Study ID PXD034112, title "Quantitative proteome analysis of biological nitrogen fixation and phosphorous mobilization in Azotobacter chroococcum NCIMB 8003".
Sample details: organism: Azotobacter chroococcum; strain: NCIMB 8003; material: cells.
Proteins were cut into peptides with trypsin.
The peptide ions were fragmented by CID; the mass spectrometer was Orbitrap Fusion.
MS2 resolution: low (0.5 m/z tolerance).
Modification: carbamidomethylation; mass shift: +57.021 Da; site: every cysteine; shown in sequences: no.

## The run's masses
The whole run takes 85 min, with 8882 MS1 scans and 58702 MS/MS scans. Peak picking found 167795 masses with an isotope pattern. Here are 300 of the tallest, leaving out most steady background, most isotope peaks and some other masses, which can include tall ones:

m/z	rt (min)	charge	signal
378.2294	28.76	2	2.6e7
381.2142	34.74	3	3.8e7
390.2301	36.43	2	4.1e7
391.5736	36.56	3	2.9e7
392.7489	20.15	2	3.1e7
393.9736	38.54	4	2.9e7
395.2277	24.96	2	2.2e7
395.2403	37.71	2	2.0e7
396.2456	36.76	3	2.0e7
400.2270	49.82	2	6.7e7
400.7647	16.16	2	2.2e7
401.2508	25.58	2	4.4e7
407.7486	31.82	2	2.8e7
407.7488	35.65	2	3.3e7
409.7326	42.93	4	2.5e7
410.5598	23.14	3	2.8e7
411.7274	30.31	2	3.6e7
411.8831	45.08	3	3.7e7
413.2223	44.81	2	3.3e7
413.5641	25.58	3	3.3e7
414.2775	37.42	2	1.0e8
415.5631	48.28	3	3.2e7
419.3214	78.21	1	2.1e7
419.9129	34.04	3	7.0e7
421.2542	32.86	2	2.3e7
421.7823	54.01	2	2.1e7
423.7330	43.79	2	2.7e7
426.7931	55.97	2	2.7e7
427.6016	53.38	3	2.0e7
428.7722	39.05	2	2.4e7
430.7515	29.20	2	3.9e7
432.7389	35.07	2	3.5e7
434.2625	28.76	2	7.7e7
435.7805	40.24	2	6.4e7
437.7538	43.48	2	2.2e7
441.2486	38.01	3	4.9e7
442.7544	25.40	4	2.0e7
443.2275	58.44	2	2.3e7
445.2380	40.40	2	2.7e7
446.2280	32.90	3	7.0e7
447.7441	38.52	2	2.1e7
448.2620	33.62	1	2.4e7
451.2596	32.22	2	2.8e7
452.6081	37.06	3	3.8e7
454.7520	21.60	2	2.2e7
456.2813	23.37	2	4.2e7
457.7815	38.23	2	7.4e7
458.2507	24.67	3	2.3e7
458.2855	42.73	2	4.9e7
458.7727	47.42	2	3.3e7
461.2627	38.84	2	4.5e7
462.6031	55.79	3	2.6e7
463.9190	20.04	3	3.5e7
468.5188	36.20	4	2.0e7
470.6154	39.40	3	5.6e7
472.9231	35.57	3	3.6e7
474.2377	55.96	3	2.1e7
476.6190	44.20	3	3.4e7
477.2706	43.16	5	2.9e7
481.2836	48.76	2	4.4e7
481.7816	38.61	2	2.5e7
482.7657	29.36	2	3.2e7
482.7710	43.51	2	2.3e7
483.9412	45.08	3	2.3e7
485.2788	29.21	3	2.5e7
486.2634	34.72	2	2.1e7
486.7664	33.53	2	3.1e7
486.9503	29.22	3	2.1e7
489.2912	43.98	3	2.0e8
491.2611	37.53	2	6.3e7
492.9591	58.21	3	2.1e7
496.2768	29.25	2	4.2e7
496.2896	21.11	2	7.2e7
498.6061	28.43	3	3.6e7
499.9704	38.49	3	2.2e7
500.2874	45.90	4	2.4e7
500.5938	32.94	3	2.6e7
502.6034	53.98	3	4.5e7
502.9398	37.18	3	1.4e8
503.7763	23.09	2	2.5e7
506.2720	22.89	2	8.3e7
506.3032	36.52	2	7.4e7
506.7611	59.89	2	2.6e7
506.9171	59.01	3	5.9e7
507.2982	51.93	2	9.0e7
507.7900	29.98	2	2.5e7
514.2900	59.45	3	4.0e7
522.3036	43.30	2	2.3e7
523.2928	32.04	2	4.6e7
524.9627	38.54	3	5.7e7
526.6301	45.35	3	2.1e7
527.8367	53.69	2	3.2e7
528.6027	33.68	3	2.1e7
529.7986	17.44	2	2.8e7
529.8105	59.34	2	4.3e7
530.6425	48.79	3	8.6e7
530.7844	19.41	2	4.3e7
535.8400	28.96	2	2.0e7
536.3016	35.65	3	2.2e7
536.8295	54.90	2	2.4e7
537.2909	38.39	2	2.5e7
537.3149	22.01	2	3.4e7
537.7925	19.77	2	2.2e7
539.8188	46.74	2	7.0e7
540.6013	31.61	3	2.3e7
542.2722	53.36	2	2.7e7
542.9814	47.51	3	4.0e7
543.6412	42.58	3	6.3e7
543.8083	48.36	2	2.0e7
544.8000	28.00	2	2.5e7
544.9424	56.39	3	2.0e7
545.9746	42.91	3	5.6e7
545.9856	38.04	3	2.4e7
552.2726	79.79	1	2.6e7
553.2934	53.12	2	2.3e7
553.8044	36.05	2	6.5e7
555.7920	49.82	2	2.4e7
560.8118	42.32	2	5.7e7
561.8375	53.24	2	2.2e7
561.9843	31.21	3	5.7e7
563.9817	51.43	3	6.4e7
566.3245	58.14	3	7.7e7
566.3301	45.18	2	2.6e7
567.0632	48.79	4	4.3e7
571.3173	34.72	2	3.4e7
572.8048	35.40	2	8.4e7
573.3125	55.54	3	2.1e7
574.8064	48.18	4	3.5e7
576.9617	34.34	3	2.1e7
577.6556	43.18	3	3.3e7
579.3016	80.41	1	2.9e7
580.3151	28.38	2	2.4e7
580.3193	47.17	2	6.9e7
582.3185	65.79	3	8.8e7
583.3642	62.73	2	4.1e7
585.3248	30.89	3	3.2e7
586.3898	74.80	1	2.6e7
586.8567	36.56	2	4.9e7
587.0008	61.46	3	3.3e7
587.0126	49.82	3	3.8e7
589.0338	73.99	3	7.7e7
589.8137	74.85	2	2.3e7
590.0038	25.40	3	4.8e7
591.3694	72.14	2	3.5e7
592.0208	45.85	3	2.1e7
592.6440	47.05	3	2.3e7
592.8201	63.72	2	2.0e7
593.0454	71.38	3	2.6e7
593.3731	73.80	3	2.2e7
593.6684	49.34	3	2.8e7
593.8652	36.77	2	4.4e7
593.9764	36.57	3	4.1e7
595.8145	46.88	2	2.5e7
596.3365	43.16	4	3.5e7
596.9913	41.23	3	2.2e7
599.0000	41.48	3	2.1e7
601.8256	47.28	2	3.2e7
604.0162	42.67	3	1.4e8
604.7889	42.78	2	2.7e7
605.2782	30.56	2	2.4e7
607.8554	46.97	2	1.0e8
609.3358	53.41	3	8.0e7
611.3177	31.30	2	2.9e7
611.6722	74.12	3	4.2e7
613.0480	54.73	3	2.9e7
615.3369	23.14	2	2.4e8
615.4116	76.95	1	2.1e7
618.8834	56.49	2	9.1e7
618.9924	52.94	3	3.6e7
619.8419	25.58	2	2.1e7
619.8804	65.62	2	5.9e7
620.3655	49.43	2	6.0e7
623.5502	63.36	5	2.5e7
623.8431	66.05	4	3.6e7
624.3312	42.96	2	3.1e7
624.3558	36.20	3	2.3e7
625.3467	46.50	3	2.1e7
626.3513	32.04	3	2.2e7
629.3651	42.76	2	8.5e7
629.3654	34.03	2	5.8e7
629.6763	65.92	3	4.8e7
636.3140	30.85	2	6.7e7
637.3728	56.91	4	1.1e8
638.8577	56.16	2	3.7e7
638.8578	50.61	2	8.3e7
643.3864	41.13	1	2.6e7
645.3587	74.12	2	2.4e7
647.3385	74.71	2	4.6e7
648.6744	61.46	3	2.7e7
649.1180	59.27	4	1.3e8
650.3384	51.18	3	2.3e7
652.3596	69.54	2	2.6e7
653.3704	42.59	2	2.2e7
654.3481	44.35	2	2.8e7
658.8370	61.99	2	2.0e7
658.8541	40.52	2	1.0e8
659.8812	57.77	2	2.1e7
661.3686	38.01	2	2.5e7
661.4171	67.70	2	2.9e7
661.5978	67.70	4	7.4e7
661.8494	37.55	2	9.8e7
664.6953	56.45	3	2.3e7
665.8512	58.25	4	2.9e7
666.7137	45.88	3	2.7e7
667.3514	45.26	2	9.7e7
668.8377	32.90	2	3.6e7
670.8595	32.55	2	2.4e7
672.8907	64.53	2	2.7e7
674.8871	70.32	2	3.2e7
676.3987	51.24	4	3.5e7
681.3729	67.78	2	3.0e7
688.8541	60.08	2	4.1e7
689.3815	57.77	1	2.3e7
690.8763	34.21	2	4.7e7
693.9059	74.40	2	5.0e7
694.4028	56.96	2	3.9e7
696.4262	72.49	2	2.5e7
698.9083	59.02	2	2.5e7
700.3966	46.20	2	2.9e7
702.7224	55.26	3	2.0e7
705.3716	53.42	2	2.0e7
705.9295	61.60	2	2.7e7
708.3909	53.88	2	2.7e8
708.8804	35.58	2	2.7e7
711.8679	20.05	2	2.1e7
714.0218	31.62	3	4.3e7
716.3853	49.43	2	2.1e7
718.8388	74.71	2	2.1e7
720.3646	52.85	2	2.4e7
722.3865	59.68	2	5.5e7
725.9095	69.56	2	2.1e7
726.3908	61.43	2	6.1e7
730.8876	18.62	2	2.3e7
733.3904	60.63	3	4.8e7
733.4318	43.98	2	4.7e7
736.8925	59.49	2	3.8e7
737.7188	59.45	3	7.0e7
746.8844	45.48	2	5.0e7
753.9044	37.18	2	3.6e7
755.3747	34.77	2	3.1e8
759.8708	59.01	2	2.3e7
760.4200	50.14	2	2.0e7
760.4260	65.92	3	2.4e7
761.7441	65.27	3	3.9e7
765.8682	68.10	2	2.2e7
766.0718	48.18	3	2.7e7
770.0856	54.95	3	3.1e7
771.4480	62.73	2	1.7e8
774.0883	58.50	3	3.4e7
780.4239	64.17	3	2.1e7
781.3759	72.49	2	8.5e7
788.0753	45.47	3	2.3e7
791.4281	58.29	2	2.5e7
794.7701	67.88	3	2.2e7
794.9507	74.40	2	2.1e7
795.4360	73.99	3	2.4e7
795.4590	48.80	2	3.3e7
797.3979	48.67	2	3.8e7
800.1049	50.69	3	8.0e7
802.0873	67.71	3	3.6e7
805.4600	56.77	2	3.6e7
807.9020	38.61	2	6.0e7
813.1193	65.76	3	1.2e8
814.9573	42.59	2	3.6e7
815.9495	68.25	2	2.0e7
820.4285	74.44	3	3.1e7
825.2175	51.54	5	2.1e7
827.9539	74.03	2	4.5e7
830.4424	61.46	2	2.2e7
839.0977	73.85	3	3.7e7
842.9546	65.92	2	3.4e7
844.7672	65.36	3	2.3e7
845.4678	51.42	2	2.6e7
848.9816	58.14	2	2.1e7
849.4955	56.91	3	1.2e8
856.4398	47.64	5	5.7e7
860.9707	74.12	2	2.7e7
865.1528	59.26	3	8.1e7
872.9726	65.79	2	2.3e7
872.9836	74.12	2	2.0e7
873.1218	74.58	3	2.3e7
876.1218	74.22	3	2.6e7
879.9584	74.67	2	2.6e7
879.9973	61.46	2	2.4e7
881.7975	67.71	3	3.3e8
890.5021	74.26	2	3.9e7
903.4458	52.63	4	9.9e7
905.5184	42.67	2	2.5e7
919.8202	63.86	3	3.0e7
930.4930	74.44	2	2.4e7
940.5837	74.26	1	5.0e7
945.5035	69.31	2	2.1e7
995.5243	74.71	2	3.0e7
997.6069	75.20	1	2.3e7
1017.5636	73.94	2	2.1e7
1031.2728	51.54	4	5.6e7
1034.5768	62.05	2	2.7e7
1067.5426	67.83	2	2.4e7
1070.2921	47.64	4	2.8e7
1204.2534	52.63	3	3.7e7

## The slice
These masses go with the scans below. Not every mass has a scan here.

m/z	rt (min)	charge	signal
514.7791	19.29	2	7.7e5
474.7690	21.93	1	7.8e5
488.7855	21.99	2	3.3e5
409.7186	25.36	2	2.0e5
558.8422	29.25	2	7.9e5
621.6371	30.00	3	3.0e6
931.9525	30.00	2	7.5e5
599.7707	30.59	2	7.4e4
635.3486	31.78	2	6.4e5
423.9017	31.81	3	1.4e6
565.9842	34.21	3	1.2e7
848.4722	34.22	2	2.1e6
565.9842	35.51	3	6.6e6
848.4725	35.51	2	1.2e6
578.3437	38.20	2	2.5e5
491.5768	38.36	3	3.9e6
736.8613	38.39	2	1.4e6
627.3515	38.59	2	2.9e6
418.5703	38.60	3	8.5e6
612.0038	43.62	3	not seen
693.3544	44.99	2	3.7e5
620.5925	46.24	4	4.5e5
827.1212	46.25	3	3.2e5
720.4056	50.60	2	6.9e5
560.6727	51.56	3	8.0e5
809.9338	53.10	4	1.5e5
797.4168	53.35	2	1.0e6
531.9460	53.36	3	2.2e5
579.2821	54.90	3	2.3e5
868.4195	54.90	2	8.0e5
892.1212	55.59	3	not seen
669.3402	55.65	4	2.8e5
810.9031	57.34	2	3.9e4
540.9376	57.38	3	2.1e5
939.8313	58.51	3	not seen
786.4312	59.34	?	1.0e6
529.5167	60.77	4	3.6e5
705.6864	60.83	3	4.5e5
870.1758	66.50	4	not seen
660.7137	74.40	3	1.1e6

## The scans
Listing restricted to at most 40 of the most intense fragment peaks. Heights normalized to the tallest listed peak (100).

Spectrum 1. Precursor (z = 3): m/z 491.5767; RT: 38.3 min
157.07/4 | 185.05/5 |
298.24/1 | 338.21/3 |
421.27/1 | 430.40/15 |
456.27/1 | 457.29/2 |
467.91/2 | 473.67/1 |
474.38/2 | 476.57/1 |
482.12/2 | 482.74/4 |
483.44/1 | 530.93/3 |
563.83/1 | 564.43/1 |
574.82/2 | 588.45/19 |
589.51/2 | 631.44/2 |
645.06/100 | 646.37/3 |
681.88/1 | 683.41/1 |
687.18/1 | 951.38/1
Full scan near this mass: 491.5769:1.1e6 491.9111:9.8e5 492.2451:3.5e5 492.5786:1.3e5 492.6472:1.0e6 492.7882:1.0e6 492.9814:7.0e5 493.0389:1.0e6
What each peak is:
* 338.21 = y2
* 530.93 = y8++
* 588.45 = y9++
* 645.06 = y10++
* 430.40 = y10+++
* 467.91 = y11+++
* 185.05 = b2
Peptide: AIIDNCVHPDYR
Reliability: 99%

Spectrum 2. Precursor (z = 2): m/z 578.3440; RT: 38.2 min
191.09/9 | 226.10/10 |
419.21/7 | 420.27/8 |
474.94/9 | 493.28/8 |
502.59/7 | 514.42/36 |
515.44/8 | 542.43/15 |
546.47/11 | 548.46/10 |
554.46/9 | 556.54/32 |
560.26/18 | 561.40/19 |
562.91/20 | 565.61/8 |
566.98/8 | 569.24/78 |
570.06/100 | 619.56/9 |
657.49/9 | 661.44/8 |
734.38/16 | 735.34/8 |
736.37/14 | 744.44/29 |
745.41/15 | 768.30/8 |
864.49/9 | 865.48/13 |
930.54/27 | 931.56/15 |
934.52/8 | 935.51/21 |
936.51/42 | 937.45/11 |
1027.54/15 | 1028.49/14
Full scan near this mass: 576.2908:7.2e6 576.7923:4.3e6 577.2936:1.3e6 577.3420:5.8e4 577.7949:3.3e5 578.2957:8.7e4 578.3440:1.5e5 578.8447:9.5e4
What each peak is:
* 657.49 = y6
* 744.44 = y7
* 930.54 = y8
* 1027.54 = y9
* 514.42 = y9++
* 226.10 = b2
* 768.30 = b7
* 569.24 = p-H2O++
* 745.41 = y7 13C
* 931.56 = y8 13C
Peptide: KPWSGVLVNR
Reliability: 99%

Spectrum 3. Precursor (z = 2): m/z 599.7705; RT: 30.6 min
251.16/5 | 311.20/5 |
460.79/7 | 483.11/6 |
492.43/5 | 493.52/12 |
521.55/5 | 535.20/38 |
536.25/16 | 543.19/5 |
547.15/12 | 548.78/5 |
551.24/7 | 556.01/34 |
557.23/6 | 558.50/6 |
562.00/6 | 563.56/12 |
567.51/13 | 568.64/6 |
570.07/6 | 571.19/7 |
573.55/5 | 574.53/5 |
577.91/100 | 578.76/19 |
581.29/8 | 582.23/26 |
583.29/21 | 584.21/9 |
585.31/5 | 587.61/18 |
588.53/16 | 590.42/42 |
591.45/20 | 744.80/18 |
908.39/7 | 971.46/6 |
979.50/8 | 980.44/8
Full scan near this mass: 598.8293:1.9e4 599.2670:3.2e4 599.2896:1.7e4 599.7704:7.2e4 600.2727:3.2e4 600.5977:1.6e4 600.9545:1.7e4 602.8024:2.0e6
What each peak is: -
Peptide: unknown

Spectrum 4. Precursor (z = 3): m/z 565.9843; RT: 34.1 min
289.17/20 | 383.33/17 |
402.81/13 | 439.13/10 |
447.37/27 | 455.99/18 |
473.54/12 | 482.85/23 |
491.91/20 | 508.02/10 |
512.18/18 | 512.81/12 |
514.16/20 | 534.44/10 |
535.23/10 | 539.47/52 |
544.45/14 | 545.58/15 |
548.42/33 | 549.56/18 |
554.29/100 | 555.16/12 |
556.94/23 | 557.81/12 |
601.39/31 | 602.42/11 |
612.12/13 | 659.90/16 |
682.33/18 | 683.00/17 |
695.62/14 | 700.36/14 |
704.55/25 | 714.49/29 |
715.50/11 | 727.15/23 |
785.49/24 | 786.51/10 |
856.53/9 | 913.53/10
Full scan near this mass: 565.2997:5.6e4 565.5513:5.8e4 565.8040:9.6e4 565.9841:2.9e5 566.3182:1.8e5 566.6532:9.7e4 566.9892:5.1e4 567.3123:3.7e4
What each peak is:
* 289.17 = y3
* 601.39 = y6
* 714.49 = y7
* 785.49 = y8
* 856.53 = y9
* 913.53 = y10
* 508.02 = y11++
* 554.29 = b5
* 682.33 = b6
* 491.91 = b10++
* 548.42 = b11++
* 704.55 = b14++
* 447.37 = b9-H2O++
* 482.85 = b10-H2O++
* 539.47 = b11-H2O++
* 659.90 = b13-H2O++
* 555.16 = b5 13C
* 602.42 = y6 13C
* 715.50 = y7 13C
* 786.51 = y8 13C
Peptide: EGRNPQTGAALQIAAAK
Reliability: 75%
Alternative assignments: EGRNPQTGAAIQIAAAK [25%]

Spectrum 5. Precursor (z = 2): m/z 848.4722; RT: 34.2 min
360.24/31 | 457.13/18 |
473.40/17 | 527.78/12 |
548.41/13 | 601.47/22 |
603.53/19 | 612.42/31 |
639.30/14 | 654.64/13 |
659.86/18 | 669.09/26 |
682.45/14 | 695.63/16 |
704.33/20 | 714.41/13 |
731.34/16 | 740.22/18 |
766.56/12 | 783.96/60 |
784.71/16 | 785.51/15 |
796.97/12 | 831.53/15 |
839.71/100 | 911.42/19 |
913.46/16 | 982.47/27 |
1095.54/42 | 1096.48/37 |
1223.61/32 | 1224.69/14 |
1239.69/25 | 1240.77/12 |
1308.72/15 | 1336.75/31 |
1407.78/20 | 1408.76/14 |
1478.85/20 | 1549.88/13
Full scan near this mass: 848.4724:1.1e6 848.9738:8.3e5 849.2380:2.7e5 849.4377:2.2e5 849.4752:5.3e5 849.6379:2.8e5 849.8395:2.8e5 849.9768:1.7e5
What each peak is:
* 360.24 = y4
* 473.40 = y5
* 601.47 = y6
* 714.41 = y7
* 913.46 = y10
* 1239.69 = y13
* 783.96 = y16++
* 457.13 = b4
* 682.45 = b6
* 911.42 = b9
* 982.47 = b10
* 1095.54 = b11
* 548.41 = b11++
* 1223.61 = b12
* 612.42 = b12++
* 1336.75 = b13
* 1407.78 = b14
* 704.33 = b14++
* 1478.85 = b15
* 1549.88 = b16
* 1308.72 = a13
* 839.71 = p-H2O++
* 1224.69 = b12 13C
* 1240.77 = y13 13C
* 1408.76 = b14 13C
Peptide: EGRNPQTGAALQIAAAK
Reliability: 75%
Alternative assignments: EGRNPQTGAAIQIAAAK [25%]

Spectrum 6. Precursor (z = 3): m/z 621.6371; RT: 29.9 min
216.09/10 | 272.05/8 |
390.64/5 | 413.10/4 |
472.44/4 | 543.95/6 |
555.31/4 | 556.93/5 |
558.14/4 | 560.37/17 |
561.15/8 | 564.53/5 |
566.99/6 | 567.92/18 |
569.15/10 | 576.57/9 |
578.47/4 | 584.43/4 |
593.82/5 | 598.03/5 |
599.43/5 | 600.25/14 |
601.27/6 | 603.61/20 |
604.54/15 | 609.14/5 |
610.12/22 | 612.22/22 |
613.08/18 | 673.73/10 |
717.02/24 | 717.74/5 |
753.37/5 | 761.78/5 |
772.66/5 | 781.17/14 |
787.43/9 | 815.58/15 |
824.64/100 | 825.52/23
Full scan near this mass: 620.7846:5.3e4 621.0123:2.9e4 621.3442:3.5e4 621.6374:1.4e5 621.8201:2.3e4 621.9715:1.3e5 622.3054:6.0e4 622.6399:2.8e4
What each peak is:
* 272.05 = y2
* 600.25 = y5
* 673.73 = y12++
* 717.02 = y13++
* 781.17 = y14++
* 824.64 = y15++
* 216.09 = b2
* 413.10 = b4-H2O
* 787.43 = b15-H2O++
Peptide: SQSQSTEDTDLAKAEPR
Reliability: 99%

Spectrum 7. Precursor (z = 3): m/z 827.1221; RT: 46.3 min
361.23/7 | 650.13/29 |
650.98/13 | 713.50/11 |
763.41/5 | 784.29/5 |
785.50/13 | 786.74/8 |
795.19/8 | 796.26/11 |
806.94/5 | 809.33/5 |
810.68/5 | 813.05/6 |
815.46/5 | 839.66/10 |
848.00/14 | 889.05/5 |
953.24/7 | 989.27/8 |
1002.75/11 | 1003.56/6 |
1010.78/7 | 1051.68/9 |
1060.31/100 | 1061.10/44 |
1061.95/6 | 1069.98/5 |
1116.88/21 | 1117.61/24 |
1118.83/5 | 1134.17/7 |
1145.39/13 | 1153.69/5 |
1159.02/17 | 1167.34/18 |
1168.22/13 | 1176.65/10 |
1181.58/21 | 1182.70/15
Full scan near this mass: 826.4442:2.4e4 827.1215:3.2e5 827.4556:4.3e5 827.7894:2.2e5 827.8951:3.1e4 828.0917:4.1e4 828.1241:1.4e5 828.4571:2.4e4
What each peak is:
* 361.23 = y3
* 785.50 = y7
* 650.13 = y11++
* 713.50 = y19+++
* 848.00 = b15++
* 953.24 = b17++
* 1002.75 = b18++
* 1060.31 = b19++
* 1116.88 = b20++
* 1167.34 = b21++
* 1010.78 = y18-H2O++
Peptide: VNEVQAGRPTEVREEPLVDLTK
Reliability: 90%

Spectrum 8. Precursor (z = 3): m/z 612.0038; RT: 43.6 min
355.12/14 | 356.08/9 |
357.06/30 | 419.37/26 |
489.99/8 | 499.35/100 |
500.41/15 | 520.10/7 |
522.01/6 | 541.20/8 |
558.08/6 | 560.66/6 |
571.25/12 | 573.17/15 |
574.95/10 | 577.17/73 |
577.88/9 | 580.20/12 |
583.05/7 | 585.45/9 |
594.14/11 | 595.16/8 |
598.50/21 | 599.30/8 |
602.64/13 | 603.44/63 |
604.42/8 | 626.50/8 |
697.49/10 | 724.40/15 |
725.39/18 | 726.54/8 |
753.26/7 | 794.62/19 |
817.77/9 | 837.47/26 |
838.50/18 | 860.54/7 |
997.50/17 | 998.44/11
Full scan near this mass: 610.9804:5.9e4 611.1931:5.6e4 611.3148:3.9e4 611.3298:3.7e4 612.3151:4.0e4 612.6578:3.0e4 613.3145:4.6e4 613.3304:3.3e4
What each peak is: -
Peptide: not identified

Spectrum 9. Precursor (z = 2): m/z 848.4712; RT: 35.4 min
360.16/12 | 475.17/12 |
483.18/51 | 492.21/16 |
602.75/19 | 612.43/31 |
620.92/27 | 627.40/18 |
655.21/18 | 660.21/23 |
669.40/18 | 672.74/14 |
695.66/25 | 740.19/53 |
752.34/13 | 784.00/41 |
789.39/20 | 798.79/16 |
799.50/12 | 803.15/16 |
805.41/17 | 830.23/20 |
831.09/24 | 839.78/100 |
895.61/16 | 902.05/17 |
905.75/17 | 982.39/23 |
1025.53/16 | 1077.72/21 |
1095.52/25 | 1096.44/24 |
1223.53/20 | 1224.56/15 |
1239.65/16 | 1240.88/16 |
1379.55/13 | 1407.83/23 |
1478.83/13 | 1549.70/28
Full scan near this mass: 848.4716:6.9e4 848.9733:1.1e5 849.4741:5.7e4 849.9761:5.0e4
What each peak is:
* 360.16 = y4
* 1239.65 = y13
* 784.00 = y16++
* 982.39 = b10
* 1095.52 = b11
* 1223.53 = b12
* 612.43 = b12++
* 1478.83 = b15
* 740.19 = b15++
* 1549.70 = b16
* 839.78 = p-H2O++
* 1224.56 = b12 13C
Peptide: EGRNPQTGAALQIAAAK
Reliability: 75%
Alternative assignments: EGRNPQTGAAIQIAAAK [25%]

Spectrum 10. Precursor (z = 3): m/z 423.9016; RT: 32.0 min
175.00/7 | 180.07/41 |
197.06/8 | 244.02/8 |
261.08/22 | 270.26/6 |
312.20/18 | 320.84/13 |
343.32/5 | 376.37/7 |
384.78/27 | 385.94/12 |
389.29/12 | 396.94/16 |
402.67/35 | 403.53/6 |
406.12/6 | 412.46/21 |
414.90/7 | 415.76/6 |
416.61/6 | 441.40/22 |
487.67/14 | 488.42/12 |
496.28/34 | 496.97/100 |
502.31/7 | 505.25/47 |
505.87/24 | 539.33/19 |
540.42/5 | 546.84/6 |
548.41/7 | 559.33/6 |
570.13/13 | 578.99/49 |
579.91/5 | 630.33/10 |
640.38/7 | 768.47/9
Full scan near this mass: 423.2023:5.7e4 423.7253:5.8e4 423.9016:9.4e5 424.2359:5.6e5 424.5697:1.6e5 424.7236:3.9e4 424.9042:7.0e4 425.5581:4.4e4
What each peak is:
* 175.00 = y1
* 312.20 = y2
* 539.33 = y4
* 270.26 = y4++
* 640.38 = y5
* 320.84 = y5++
* 768.47 = y7
* 384.78 = y7++
* 441.40 = y8++
* 505.25 = y9++
* 578.99 = y10++
* 261.08 = b2
* 389.29 = b3
* 502.31 = b4
* 559.33 = b5
* 630.33 = b6
* 548.41 = b10++
* 496.28 = y9-H2O++
* 540.42 = y4 13C
Peptide: LM(+15.99)QIGATNLHR
Reliability: 99%

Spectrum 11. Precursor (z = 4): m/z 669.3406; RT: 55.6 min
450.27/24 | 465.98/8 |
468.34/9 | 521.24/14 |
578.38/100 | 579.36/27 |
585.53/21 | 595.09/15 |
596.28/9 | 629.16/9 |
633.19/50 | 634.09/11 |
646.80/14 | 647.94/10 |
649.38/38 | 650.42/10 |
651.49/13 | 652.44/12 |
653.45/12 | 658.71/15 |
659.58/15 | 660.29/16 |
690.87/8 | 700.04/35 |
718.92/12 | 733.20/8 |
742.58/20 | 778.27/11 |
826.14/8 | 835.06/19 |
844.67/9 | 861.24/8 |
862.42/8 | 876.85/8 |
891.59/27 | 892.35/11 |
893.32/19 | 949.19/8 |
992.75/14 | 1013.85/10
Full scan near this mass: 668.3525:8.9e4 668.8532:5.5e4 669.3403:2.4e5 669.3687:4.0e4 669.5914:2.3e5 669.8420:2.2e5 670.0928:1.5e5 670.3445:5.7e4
What each peak is:
* 450.27 = y3
* 521.24 = y4
* 578.38 = y5
* 649.38 = y6
* 778.27 = y7
* 893.32 = y8
* 465.98 = b7++
* 835.06 = b14++
* 891.59 = b15++
* 949.19 = b16++
* 633.19 = b16+++
* 1013.85 = b17++
* 700.04 = b18+++
* 742.58 = b20+++
* 826.14 = b14-H2O++
* 718.92 = b12-H2O++ or b19+++
* 579.36 = y5 13C
* 650.42 = y6 13C
Peptide: YINDRHMPDKAIDVIDEAGAFQR
Reliability: 90%

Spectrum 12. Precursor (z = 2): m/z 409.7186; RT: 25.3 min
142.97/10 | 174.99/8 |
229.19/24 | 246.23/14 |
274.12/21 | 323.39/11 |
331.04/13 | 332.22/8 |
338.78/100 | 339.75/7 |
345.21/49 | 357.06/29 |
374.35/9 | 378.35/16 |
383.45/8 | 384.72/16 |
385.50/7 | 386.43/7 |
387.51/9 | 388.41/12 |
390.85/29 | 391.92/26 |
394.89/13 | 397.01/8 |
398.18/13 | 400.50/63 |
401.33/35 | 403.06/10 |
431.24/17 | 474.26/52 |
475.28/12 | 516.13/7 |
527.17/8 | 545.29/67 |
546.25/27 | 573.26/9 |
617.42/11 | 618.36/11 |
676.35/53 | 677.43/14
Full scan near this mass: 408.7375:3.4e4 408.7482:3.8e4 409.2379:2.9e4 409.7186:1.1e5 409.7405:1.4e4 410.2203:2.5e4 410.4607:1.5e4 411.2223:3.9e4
What each peak is:
* 174.99 = y1
* 474.26 = y4
* 545.29 = y5
* 676.35 = y6
* 338.78 = y6++
* 374.35 = y7++
* 142.97 = b2
* 274.12 = b3
* 573.26 = b6
* 527.17 = y5-H2O
* 246.23 = y2 or a3
* 345.21 = y3 or b4
* 400.50 = p-H2O++
* 475.28 = y4 13C
* 546.25 = y5 13C
* 677.43 = y6 13C
Peptide: AAMAEVAR
Reliability: 99%

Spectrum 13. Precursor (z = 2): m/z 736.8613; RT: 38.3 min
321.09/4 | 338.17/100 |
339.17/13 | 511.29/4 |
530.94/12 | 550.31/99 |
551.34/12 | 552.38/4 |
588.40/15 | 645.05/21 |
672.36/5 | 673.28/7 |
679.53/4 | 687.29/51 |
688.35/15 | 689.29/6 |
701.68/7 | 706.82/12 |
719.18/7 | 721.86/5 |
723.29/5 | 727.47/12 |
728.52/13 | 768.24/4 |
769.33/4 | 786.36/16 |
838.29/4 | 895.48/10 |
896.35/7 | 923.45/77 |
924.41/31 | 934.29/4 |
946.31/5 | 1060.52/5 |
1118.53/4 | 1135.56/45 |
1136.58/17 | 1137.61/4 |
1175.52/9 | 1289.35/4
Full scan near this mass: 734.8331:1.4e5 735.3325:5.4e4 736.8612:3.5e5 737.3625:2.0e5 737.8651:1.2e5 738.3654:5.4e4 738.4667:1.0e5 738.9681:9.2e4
Same neutral mass as scan 1, in a different charge state and at about the same time. The peaks in common include that scan's y2, y8++, y9++ and y10++.
What each peak is:
* 338.17 = y2
* 550.31 = y4
* 946.31 = y7
* 1060.52 = y8
* 530.94 = y8++
* 1175.52 = y9
* 588.40 = y9++
* 645.05 = y10++
* 923.45 = b8
* 1135.56 = b10
* 321.09 = y2-NH3
* 1118.53 = b10-NH3
* 895.48 = a8
* 687.29 = y5 or b6
* 786.36 = y6 or b7
* 551.34 = y4 13C
* 924.41 = b8 13C
* 1136.58 = b10 13C
Peptide: AIIDNCVHPDYR
Reliability: 99%

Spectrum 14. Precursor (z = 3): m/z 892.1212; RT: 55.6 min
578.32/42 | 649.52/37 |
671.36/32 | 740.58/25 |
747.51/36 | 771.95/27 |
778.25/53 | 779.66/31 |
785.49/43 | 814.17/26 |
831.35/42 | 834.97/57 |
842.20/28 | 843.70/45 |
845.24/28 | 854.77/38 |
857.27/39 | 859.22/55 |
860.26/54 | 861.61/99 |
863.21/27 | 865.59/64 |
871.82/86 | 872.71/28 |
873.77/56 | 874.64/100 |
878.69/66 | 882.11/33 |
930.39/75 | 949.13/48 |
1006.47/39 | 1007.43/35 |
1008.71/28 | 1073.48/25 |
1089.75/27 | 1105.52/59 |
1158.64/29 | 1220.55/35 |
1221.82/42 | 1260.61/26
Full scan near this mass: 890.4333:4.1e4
Same neutral mass as scan 11, at another charge and at about the same time. Shared peaks include that scan's b14++, b16++, y5 and y7.
What each peak is:
* 578.32 = y5
* 778.25 = y7
* 1006.47 = y9
* 1105.52 = y10
* 1220.55 = y11
* 930.39 = b7
* 671.36 = b11++
* 785.49 = b13++
* 834.97 = b14++
* 949.13 = b16++
Peptide: YINDRHMPDKAIDVIDEAGAFQR
Reliability: 90%

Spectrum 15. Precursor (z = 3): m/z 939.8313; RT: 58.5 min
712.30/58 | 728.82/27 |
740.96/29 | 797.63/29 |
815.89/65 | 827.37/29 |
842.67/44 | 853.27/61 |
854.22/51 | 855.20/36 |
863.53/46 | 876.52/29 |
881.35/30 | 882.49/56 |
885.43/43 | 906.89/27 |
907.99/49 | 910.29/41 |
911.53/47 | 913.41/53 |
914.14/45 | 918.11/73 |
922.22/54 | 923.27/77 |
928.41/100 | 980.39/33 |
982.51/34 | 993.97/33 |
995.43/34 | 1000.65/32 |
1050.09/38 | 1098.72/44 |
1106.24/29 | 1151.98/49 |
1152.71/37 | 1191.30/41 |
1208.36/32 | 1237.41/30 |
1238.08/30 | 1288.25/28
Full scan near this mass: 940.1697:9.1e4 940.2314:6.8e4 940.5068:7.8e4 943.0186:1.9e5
What each peak is:
* 982.51 = y10
* 881.35 = y18++
* 913.41 = b8
* 1152.71 = b11
* 712.30 = b14++
* 797.63 = b16++
* 918.11 = b18++
* 1050.09 = b20++
* 1208.36 = b24++
Peptide: GRTLQEVEAAPGDVAVLQYTGGTTGTPK picked at isotope +1
Reliability: 85%

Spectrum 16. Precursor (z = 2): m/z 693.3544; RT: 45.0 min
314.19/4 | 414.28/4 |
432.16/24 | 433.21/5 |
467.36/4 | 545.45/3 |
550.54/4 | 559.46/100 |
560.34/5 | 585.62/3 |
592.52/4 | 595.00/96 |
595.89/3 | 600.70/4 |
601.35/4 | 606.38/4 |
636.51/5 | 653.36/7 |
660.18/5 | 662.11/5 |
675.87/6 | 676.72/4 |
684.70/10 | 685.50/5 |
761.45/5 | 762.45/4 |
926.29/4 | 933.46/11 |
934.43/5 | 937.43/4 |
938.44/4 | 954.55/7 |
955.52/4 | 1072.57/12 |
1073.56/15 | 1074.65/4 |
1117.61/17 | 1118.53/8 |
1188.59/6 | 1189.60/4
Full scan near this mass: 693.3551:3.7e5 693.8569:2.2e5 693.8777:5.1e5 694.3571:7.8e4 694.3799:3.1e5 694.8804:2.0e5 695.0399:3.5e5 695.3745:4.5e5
What each peak is:
* 432.16 = y3
* 545.45 = y4
* 660.18 = y5
* 761.45 = y6
* 1072.57 = y9
* 314.19 = b3
* 954.55 = b9
* 414.28 = y3-H2O
* 937.43 = b9-NH3
* 684.70 = p-H2O++
* 433.21 = y3 13C
* 955.52 = b9 13C
Peptide: ANQPTLTDIPCR
Reliability: 90%

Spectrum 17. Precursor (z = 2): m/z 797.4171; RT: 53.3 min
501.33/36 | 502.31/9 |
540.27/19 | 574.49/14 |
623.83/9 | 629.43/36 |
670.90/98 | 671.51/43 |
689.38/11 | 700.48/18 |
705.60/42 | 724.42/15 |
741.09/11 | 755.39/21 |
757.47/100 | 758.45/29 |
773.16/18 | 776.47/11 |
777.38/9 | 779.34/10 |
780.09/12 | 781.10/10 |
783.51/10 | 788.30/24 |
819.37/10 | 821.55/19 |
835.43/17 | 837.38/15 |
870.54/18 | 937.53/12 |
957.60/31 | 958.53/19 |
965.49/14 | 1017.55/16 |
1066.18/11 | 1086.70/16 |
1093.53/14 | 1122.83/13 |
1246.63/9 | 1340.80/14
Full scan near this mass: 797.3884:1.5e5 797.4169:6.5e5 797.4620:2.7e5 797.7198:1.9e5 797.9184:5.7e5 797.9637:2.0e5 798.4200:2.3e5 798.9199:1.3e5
What each peak is:
* 501.33 = y5
* 629.43 = y6
* 700.48 = y7
* 757.47 = y8
* 870.54 = y9
* 957.60 = y10
* 1086.70 = y11
* 1246.63 = y12
* 623.83 = y12++
* 705.60 = y13++
* 741.09 = y14++
* 724.42 = b6
* 837.38 = b7
* 965.49 = b9
* 1093.53 = b10
* 819.37 = b7-H2O
* 937.53 = a9
* 788.30 = p-H2O++
* 502.31 = y5 13C
* 758.45 = y8 13C
* 958.53 = y10 13C
Peptide: LAYCESLGAQGGVLR
Reliability: 99%

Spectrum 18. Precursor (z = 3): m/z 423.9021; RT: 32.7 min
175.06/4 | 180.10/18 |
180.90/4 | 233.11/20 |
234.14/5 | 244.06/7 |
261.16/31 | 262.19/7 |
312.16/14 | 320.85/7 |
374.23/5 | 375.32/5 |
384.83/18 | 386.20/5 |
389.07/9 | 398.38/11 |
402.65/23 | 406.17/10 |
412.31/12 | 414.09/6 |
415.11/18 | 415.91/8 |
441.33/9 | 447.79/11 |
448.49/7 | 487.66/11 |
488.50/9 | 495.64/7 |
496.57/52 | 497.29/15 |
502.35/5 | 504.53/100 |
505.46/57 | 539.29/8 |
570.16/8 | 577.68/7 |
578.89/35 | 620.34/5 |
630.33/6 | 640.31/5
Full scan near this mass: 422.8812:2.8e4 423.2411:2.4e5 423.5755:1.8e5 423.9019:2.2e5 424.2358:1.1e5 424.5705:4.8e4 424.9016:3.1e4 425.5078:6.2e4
The same precursor as scan 10. Shared peaks include scan 10's y1, y2, y4, y5, y5++, y7++, y8++ and y10++.
What each peak is:
* 175.06 = y1
* 312.16 = y2
* 539.29 = y4
* 640.31 = y5
* 320.85 = y5++
* 384.83 = y7++
* 441.33 = y8++
* 578.89 = y10++
* 261.16 = b2
* 389.07 = b3
* 502.35 = b4
* 630.33 = b6
* 233.11 = a2
Peptide: LM(+15.99)QIGATNLHR
Reliability: 99%

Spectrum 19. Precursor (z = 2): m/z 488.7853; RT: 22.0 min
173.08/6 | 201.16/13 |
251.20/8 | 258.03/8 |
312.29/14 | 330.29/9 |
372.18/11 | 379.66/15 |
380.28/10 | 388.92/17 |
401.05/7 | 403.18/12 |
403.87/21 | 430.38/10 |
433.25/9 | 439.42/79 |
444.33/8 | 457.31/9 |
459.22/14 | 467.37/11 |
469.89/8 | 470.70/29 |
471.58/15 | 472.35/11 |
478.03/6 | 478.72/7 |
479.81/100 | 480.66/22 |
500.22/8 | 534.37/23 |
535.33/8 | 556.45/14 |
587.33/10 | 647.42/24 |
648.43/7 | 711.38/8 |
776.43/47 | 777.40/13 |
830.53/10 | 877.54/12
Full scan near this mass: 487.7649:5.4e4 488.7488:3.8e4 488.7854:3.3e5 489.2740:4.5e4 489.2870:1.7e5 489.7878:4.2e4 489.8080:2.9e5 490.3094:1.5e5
What each peak is:
* 403.18 = y3
* 534.37 = y4
* 647.42 = y5
* 776.43 = y6
* 388.92 = y6++
* 877.54 = y7
* 439.42 = y7++
* 201.16 = b2
* 330.29 = b3
* 830.53 = b7
* 173.08 = a2
* 479.81 = p-H2O++
* 535.33 = y4 13C
* 648.43 = y5 13C
* 777.40 = y6 13C
Peptide: VTELMKQK
Reliability: 99%

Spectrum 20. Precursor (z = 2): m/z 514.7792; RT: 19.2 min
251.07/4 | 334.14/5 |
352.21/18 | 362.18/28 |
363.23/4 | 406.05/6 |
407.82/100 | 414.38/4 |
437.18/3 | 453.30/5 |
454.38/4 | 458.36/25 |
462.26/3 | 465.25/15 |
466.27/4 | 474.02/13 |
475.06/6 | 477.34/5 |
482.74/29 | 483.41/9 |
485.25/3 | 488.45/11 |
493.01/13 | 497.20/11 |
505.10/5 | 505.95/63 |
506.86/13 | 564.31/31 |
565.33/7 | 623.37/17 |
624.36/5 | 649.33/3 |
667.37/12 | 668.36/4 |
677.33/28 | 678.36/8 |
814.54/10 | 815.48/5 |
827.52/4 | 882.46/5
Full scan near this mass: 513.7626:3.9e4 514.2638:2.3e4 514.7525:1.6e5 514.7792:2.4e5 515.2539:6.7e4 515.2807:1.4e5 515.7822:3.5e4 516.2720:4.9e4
What each peak is:
* 362.18 = y4
* 477.34 = y5
* 564.31 = y6
* 677.33 = y7
* 814.54 = y8
* 407.82 = y8++
* 458.36 = y9++
* 352.21 = b3
* 465.25 = b4
* 667.37 = b6
* 882.46 = b9
* 334.14 = b3-H2O
* 649.33 = b6-H2O
* 505.95 = p-H2O++
* 363.23 = y4 13C
* 466.27 = b4 13C
* 565.33 = y6 13C
* 668.36 = b6 13C
* 678.36 = y7 13C
* 815.48 = y8 13C
Peptide: ITHISDTGGK
Reliability: 99%

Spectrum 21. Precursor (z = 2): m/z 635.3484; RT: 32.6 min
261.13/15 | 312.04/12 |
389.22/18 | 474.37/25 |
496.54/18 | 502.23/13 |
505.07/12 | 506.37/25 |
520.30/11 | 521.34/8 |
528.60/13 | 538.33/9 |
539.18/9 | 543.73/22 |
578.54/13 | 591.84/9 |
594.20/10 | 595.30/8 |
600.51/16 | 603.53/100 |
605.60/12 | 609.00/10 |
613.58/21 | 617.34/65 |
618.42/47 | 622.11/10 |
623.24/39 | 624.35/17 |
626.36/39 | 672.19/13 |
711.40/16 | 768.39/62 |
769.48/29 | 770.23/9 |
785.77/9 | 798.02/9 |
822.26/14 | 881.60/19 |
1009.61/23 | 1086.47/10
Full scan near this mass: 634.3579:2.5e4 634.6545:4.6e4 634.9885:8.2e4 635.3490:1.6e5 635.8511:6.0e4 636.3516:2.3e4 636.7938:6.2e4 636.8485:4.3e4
Same neutral mass as scan 10, at another charge. The peaks in common include that scan's b2, b3, b4, y2 and y7.
What each peak is:
* 312.04 = y2
* 711.40 = y6
* 768.39 = y7
* 881.60 = y8
* 1009.61 = y9
* 261.13 = b2
* 389.22 = b3
* 502.23 = b4
* 474.37 = a4
* 626.36 = p-H2O++
* 769.48 = y7 13C
Peptide: LM(+15.99)QIGATNLHR
Reliability: 99%

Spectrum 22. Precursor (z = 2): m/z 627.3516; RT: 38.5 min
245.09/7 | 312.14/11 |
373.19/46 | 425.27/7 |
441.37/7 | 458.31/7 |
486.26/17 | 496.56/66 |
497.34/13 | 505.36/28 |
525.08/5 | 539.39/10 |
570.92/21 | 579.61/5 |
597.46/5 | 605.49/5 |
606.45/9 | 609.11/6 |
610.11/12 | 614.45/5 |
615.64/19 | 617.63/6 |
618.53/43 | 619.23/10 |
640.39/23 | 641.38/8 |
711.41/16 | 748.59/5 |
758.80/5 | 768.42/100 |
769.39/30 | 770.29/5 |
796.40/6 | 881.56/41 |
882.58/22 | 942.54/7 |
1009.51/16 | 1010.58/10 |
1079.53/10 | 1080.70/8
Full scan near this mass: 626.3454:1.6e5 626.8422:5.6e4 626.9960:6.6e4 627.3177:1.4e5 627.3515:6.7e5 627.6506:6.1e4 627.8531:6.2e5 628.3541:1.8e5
Relative to scan 21, the neutral mass is about 15.99 Da lighter. Shared peaks include scan 21's y2, y6, y7, y8 and y9. Shifted by that mass: that scan's b2 to 245.09, b3 to 373.19, b4 to 486.26.
What each peak is:
* 312.14 = y2
* 425.27 = y3
* 539.39 = y4
* 640.39 = y5
* 711.41 = y6
* 768.42 = y7
* 881.56 = y8
* 441.37 = y8++
* 1009.51 = y9
* 505.36 = y9++
* 570.92 = y10++
* 245.09 = b2
* 373.19 = b3
* 486.26 = b4
* 614.45 = b6
* 942.54 = b9
* 1079.53 = b10
* 458.31 = a4
* 618.53 = p-H2O++
* 641.38 = y5 13C
* 769.39 = y7 13C
* 882.58 = y8 13C
* 1010.58 = y9 13C
* 1080.70 = b10 13C
Peptide: LMQIGATNLHR
Reliability: 99%

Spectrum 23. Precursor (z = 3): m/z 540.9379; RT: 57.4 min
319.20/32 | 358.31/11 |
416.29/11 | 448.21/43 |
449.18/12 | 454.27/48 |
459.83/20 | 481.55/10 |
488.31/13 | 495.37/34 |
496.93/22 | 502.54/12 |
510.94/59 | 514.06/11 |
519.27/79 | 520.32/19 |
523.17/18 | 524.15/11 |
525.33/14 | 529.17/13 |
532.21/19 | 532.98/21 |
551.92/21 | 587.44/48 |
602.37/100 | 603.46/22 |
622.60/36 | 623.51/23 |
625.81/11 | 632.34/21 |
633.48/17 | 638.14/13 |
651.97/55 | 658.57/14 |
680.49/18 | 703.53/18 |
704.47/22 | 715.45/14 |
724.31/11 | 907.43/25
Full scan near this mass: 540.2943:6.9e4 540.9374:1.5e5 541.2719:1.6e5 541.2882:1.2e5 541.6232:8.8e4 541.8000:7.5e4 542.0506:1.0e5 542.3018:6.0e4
What each peak is:
* 319.20 = y3
* 448.21 = y4
* 519.27 = y5
* 632.34 = y6
* 703.53 = y7
* 496.93 = y10++
* 358.31 = b3
* 459.83 = b9++
* 495.37 = b10++
* 551.92 = b11++
* 587.44 = b12++
* 651.97 = b13++
* 680.49 = b14++
* 724.31 = b15++
* 449.18 = y4 13C
* 520.32 = y5 13C
Peptide: GHYGVDFAAALAEGSR
Reliability: 99%

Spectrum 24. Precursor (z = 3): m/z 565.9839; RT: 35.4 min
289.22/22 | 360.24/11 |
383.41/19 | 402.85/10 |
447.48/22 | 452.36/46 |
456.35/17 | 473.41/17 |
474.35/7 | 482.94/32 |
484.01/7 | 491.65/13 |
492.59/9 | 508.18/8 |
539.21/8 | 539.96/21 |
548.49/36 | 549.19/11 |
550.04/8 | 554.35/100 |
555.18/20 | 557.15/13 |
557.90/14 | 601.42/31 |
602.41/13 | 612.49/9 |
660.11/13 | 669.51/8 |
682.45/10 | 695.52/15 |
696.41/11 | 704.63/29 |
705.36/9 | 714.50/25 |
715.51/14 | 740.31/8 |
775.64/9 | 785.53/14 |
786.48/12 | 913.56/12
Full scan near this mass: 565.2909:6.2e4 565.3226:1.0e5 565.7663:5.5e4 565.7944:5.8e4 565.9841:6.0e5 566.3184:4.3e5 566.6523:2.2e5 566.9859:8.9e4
What each peak is:
* 289.22 = y3
* 360.24 = y4
* 473.41 = y5
* 601.42 = y6
* 714.50 = y7
* 785.53 = y8
* 913.56 = y10
* 508.18 = y11++
* 554.35 = b5
* 682.45 = b6
* 491.65 = b10++
* 548.49 = b11++
* 612.49 = b12++
* 704.63 = b14++
* 775.64 = b16++
* 447.48 = b9-H2O++
* 482.94 = b10-H2O++
* 539.21 = b11-H2O++
* 660.11 = b13-H2O++
* 695.52 = b14-H2O++
* 456.35 = b9++ or y5-NH3
* 474.35 = y5 13C
* 555.18 = b5 13C
* 602.41 = y6 13C
* 715.51 = y7 13C
Peptide: EGRNPQTGAALQIAAAK
Reliability: 75%
Alternative assignments: EGRNPQTGAAIQIAAAK [25%]

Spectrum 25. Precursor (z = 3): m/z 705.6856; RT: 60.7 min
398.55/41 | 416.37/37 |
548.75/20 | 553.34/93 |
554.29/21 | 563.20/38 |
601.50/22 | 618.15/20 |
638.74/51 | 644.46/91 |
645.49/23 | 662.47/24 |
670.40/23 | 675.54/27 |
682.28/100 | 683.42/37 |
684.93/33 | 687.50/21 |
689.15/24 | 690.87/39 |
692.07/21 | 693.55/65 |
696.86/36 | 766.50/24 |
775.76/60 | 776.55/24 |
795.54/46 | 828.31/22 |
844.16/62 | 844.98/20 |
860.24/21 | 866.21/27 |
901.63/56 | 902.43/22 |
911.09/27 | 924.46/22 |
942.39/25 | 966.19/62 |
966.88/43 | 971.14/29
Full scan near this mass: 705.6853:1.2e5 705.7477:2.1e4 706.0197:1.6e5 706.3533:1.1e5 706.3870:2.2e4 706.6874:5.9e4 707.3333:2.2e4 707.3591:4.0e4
What each peak is:
* 416.37 = y3
* 553.34 = y4
* 682.28 = y5
* 795.54 = y6
* 924.46 = y7
* 775.76 = y12++
* 844.16 = y13++
* 563.20 = y13+++
* 901.63 = y14++
* 601.50 = y14+++
* 966.19 = y15++
* 828.31 = b7
* 971.14 = b16++
* 766.50 = y12-H2O++
* 644.46 = y10++ or y15+++
* 554.29 = y4 13C
* 683.42 = y5 13C
Peptide: ALEDHFDISYELEHQIR
Reliability: 99%

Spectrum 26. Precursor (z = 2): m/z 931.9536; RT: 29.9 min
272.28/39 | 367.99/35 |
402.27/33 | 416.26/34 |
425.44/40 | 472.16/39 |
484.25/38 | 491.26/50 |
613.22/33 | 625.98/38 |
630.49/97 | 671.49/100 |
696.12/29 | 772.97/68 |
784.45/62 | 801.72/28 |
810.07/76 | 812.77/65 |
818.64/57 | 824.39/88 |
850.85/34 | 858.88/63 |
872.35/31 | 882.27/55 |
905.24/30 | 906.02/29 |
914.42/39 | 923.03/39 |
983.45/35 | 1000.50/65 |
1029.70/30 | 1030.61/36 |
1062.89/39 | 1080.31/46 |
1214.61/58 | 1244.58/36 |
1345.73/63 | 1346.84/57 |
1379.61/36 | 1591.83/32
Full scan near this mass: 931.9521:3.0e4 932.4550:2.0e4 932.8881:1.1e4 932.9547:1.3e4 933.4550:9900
What each peak is:
* 272.28 = y2
* 472.16 = y4
* 671.49 = y6
* 784.45 = y7
* 1000.50 = y9
* 1244.58 = y11
* 1345.73 = y12
* 824.39 = y15++
* 696.12 = b13++
* 1591.83 = b15
* 923.03 = p-H2O++
* 1346.84 = y12 13C
Peptide: SQSQSTEDTDLAKAEPR
Reliability: 99%

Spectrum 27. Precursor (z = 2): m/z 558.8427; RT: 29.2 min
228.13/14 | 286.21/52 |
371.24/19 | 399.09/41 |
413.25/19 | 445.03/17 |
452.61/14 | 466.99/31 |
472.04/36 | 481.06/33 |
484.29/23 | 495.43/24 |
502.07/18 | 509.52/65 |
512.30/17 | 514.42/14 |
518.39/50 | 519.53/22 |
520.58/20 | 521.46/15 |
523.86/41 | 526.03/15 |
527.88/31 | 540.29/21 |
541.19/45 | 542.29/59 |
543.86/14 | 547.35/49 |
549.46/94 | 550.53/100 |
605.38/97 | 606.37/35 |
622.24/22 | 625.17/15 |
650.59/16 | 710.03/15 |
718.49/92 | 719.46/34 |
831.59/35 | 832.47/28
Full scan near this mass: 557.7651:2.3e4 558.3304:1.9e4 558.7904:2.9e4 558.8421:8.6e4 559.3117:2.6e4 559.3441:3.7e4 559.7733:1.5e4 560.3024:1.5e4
What each peak is:
* 518.39 = y5
* 605.38 = y6
* 718.49 = y7
* 831.59 = y8
* 481.06 = y9++
* 509.52 = y10++
* 286.21 = b3
* 512.30 = b5
* 371.24 = a4
* 519.53 = y5 13C
* 606.37 = y6 13C
* 719.46 = y7 13C
Peptide: VGEIISGSVKK
Reliability: 99%

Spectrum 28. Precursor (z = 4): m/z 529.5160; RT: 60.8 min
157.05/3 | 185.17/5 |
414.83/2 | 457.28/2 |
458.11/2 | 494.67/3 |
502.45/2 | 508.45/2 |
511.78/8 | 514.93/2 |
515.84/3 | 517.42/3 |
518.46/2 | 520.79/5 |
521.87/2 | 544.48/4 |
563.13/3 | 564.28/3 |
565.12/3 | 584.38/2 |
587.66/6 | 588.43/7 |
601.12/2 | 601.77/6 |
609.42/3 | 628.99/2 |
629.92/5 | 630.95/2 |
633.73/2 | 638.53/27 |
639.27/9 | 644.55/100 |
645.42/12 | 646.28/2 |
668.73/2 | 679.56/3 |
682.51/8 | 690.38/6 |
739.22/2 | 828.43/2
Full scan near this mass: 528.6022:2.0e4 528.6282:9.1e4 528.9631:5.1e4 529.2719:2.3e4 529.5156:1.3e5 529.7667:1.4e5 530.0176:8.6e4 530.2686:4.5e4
What each peak is:
* 682.51 = y5
* 544.48 = y8++
* 185.17 = b2
* 828.43 = b7
* 414.83 = b7++
* 638.53 = y15-H2O+++
* 644.55 = y10++ or y15+++
Peptide: ALEDHFDISYELEHQIR
Reliability: 99%

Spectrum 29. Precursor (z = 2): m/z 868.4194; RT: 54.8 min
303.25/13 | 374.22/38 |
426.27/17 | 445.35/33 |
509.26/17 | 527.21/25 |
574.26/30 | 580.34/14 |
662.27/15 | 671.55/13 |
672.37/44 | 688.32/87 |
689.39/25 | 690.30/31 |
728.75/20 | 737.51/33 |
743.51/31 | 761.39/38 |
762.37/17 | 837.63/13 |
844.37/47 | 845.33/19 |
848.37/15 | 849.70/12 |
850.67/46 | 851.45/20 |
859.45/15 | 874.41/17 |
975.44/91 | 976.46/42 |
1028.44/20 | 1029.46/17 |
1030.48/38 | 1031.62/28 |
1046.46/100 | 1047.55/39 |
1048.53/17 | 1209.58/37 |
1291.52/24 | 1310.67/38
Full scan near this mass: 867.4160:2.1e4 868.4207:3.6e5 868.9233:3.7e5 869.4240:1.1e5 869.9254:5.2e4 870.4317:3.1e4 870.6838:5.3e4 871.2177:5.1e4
What each peak is:
* 303.25 = y2
* 374.22 = y3
* 445.35 = y4
* 574.26 = y5
* 688.32 = y6
* 874.41 = y7
* 975.44 = y8
* 1046.46 = y9
* 1209.58 = y10
* 1310.67 = y11
* 737.51 = y12++
* 426.27 = b3
* 527.21 = b4
* 690.30 = b5
* 761.39 = b6
* 1291.52 = b10
* 1028.44 = y9-H2O
* 509.26 = b4-H2O
* 672.37 = b5-H2O
* 844.37 = b7-H2O
* 1030.48 = b8-H2O
* 662.27 = a5
* 859.45 = p-H2O++
* 689.39 = y6 13C
* 762.37 = b6 13C
* 845.33 = b7-H2O 13C
* 976.46 = y8 13C
* 1031.62 = b8-H2O 13C
* 1047.55 = y9 13C
Peptide: VYYTYATWNEAAQR
Reliability: 99%

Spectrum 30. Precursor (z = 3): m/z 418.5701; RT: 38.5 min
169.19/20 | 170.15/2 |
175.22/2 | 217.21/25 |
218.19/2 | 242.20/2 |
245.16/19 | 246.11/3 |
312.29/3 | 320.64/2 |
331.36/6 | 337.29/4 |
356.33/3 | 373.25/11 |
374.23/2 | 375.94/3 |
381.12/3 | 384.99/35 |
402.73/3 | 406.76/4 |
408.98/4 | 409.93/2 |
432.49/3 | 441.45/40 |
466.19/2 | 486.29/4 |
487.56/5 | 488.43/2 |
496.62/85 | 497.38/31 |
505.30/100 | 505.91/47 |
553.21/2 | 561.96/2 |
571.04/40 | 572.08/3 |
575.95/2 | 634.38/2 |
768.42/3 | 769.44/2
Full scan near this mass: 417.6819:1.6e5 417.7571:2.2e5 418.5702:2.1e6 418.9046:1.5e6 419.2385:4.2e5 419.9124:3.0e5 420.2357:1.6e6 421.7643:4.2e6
Same neutral mass as scan 22, in a different charge state and at about the same time. The peaks in common include that scan's b2, b3, b4, y2, y7, y8++, y9++ and y10++.
What each peak is:
* 312.29 = y2
* 320.64 = y5++
* 768.42 = y7
* 384.99 = y7++
* 441.45 = y8++
* 505.30 = y9++
* 571.04 = y10++
* 245.16 = b2
* 373.25 = b3
* 486.29 = b4
* 217.21 = a2
* 374.23 = b3 13C
* 769.44 = y7 13C
Peptide: LMQIGATNLHR
Reliability: 99%

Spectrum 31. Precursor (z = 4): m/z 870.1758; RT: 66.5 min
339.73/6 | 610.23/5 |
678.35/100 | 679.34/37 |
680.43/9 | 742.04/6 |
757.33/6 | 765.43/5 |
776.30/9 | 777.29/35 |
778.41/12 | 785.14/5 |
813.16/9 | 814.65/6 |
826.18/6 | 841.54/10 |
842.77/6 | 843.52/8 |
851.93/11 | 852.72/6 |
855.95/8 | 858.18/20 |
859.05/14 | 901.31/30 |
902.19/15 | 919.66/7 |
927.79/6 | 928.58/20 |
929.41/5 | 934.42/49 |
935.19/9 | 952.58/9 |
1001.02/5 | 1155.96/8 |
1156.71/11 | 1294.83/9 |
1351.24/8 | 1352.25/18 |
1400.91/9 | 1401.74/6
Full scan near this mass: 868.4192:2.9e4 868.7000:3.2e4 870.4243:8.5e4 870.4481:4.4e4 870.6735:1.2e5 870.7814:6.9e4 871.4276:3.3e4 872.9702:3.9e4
What each peak is:
* 678.35 = y6
* 339.73 = y6++
* 777.29 = y7
* 785.14 = b7
* 1155.96 = b20++
* 1294.83 = b22++
* 1351.24 = b23++
* 901.31 = b23+++
* 1400.91 = b24++
* 843.52 = b15-H2O++
* 757.33 = a7
* 934.42 = b16++ or b24+++
* 679.34 = y6 13C
* 778.41 = y7 13C
Peptide: GDLANWQTYRGPTKDYDETVYNLVPYGDAR
Reliability: 90%

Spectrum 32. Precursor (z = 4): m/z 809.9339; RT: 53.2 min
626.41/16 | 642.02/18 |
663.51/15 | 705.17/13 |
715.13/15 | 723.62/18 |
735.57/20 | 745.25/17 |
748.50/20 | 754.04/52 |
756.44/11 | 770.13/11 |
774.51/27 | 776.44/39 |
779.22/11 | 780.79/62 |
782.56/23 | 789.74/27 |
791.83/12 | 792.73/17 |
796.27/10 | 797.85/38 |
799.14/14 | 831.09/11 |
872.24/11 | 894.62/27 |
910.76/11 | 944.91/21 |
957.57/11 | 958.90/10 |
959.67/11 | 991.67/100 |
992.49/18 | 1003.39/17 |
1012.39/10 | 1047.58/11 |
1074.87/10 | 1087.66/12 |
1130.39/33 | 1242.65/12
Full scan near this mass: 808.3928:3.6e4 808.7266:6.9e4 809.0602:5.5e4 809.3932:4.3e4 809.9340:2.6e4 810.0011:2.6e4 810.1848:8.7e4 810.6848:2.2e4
What each peak is:
* 774.51 = y7
* 780.79 = y15++
* 1003.39 = b18++
* 756.44 = y7-H2O
* 894.62 = b16-H2O++
* 789.74 = b14++ or b22+++
Peptide: LRRADGQMTQLGHLVESIASDSPALVTNEK
Reliability: 30%

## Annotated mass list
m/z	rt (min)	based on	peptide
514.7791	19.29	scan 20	ITHISDTGGK
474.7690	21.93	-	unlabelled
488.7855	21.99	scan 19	VTELMKQK
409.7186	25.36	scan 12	AAMAEVAR
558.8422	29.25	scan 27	VGEIISGSVKK
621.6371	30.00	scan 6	SQSQSTEDTDLAKAEPR
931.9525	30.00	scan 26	SQSQSTEDTDLAKAEPR
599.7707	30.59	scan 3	unlabelled
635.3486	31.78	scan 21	LM(+15.99)QIGATNLHR
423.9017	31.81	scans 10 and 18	LM(+15.99)QIGATNLHR
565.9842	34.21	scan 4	EGRNPQTGAALQIAAAK (I or L uncertain)
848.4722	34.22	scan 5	EGRNPQTGAALQIAAAK (I or L uncertain)
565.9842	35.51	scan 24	EGRNPQTGAALQIAAAK (I or L uncertain)
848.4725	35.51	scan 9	EGRNPQTGAALQIAAAK (I or L uncertain)
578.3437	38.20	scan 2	KPWSGVLVNR
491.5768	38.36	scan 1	AIIDNCVHPDYR
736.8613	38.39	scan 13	AIIDNCVHPDYR
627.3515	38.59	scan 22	LMQIGATNLHR
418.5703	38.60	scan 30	LMQIGATNLHR
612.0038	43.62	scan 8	unlabelled
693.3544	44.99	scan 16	ANQPTLTDIPCR
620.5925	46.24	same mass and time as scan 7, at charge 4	VNEVQAGRPTEVREEPLVDLTK
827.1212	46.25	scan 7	VNEVQAGRPTEVREEPLVDLTK
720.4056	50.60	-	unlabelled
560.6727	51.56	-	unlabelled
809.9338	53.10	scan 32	LRRADGQMTQLGHLVESIASDSPALVTNEK (only a guess)
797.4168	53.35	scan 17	LAYCESLGAQGGVLR
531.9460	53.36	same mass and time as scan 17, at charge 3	LAYCESLGAQGGVLR
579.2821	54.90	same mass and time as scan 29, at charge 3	VYYTYATWNEAAQR
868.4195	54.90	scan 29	VYYTYATWNEAAQR
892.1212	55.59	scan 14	YINDRHMPDKAIDVIDEAGAFQR
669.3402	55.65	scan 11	YINDRHMPDKAIDVIDEAGAFQR
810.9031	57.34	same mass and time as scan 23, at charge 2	GHYGVDFAAALAEGSR
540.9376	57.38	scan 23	GHYGVDFAAALAEGSR
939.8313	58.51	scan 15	GRTLQEVEAAPGDVAVLQYTGGTTGTPK picked at isotope +1
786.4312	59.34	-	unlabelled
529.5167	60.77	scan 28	ALEDHFDISYELEHQIR
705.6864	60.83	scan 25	ALEDHFDISYELEHQIR
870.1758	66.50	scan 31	GDLANWQTYRGPTKDYDETVYNLVPYGDAR
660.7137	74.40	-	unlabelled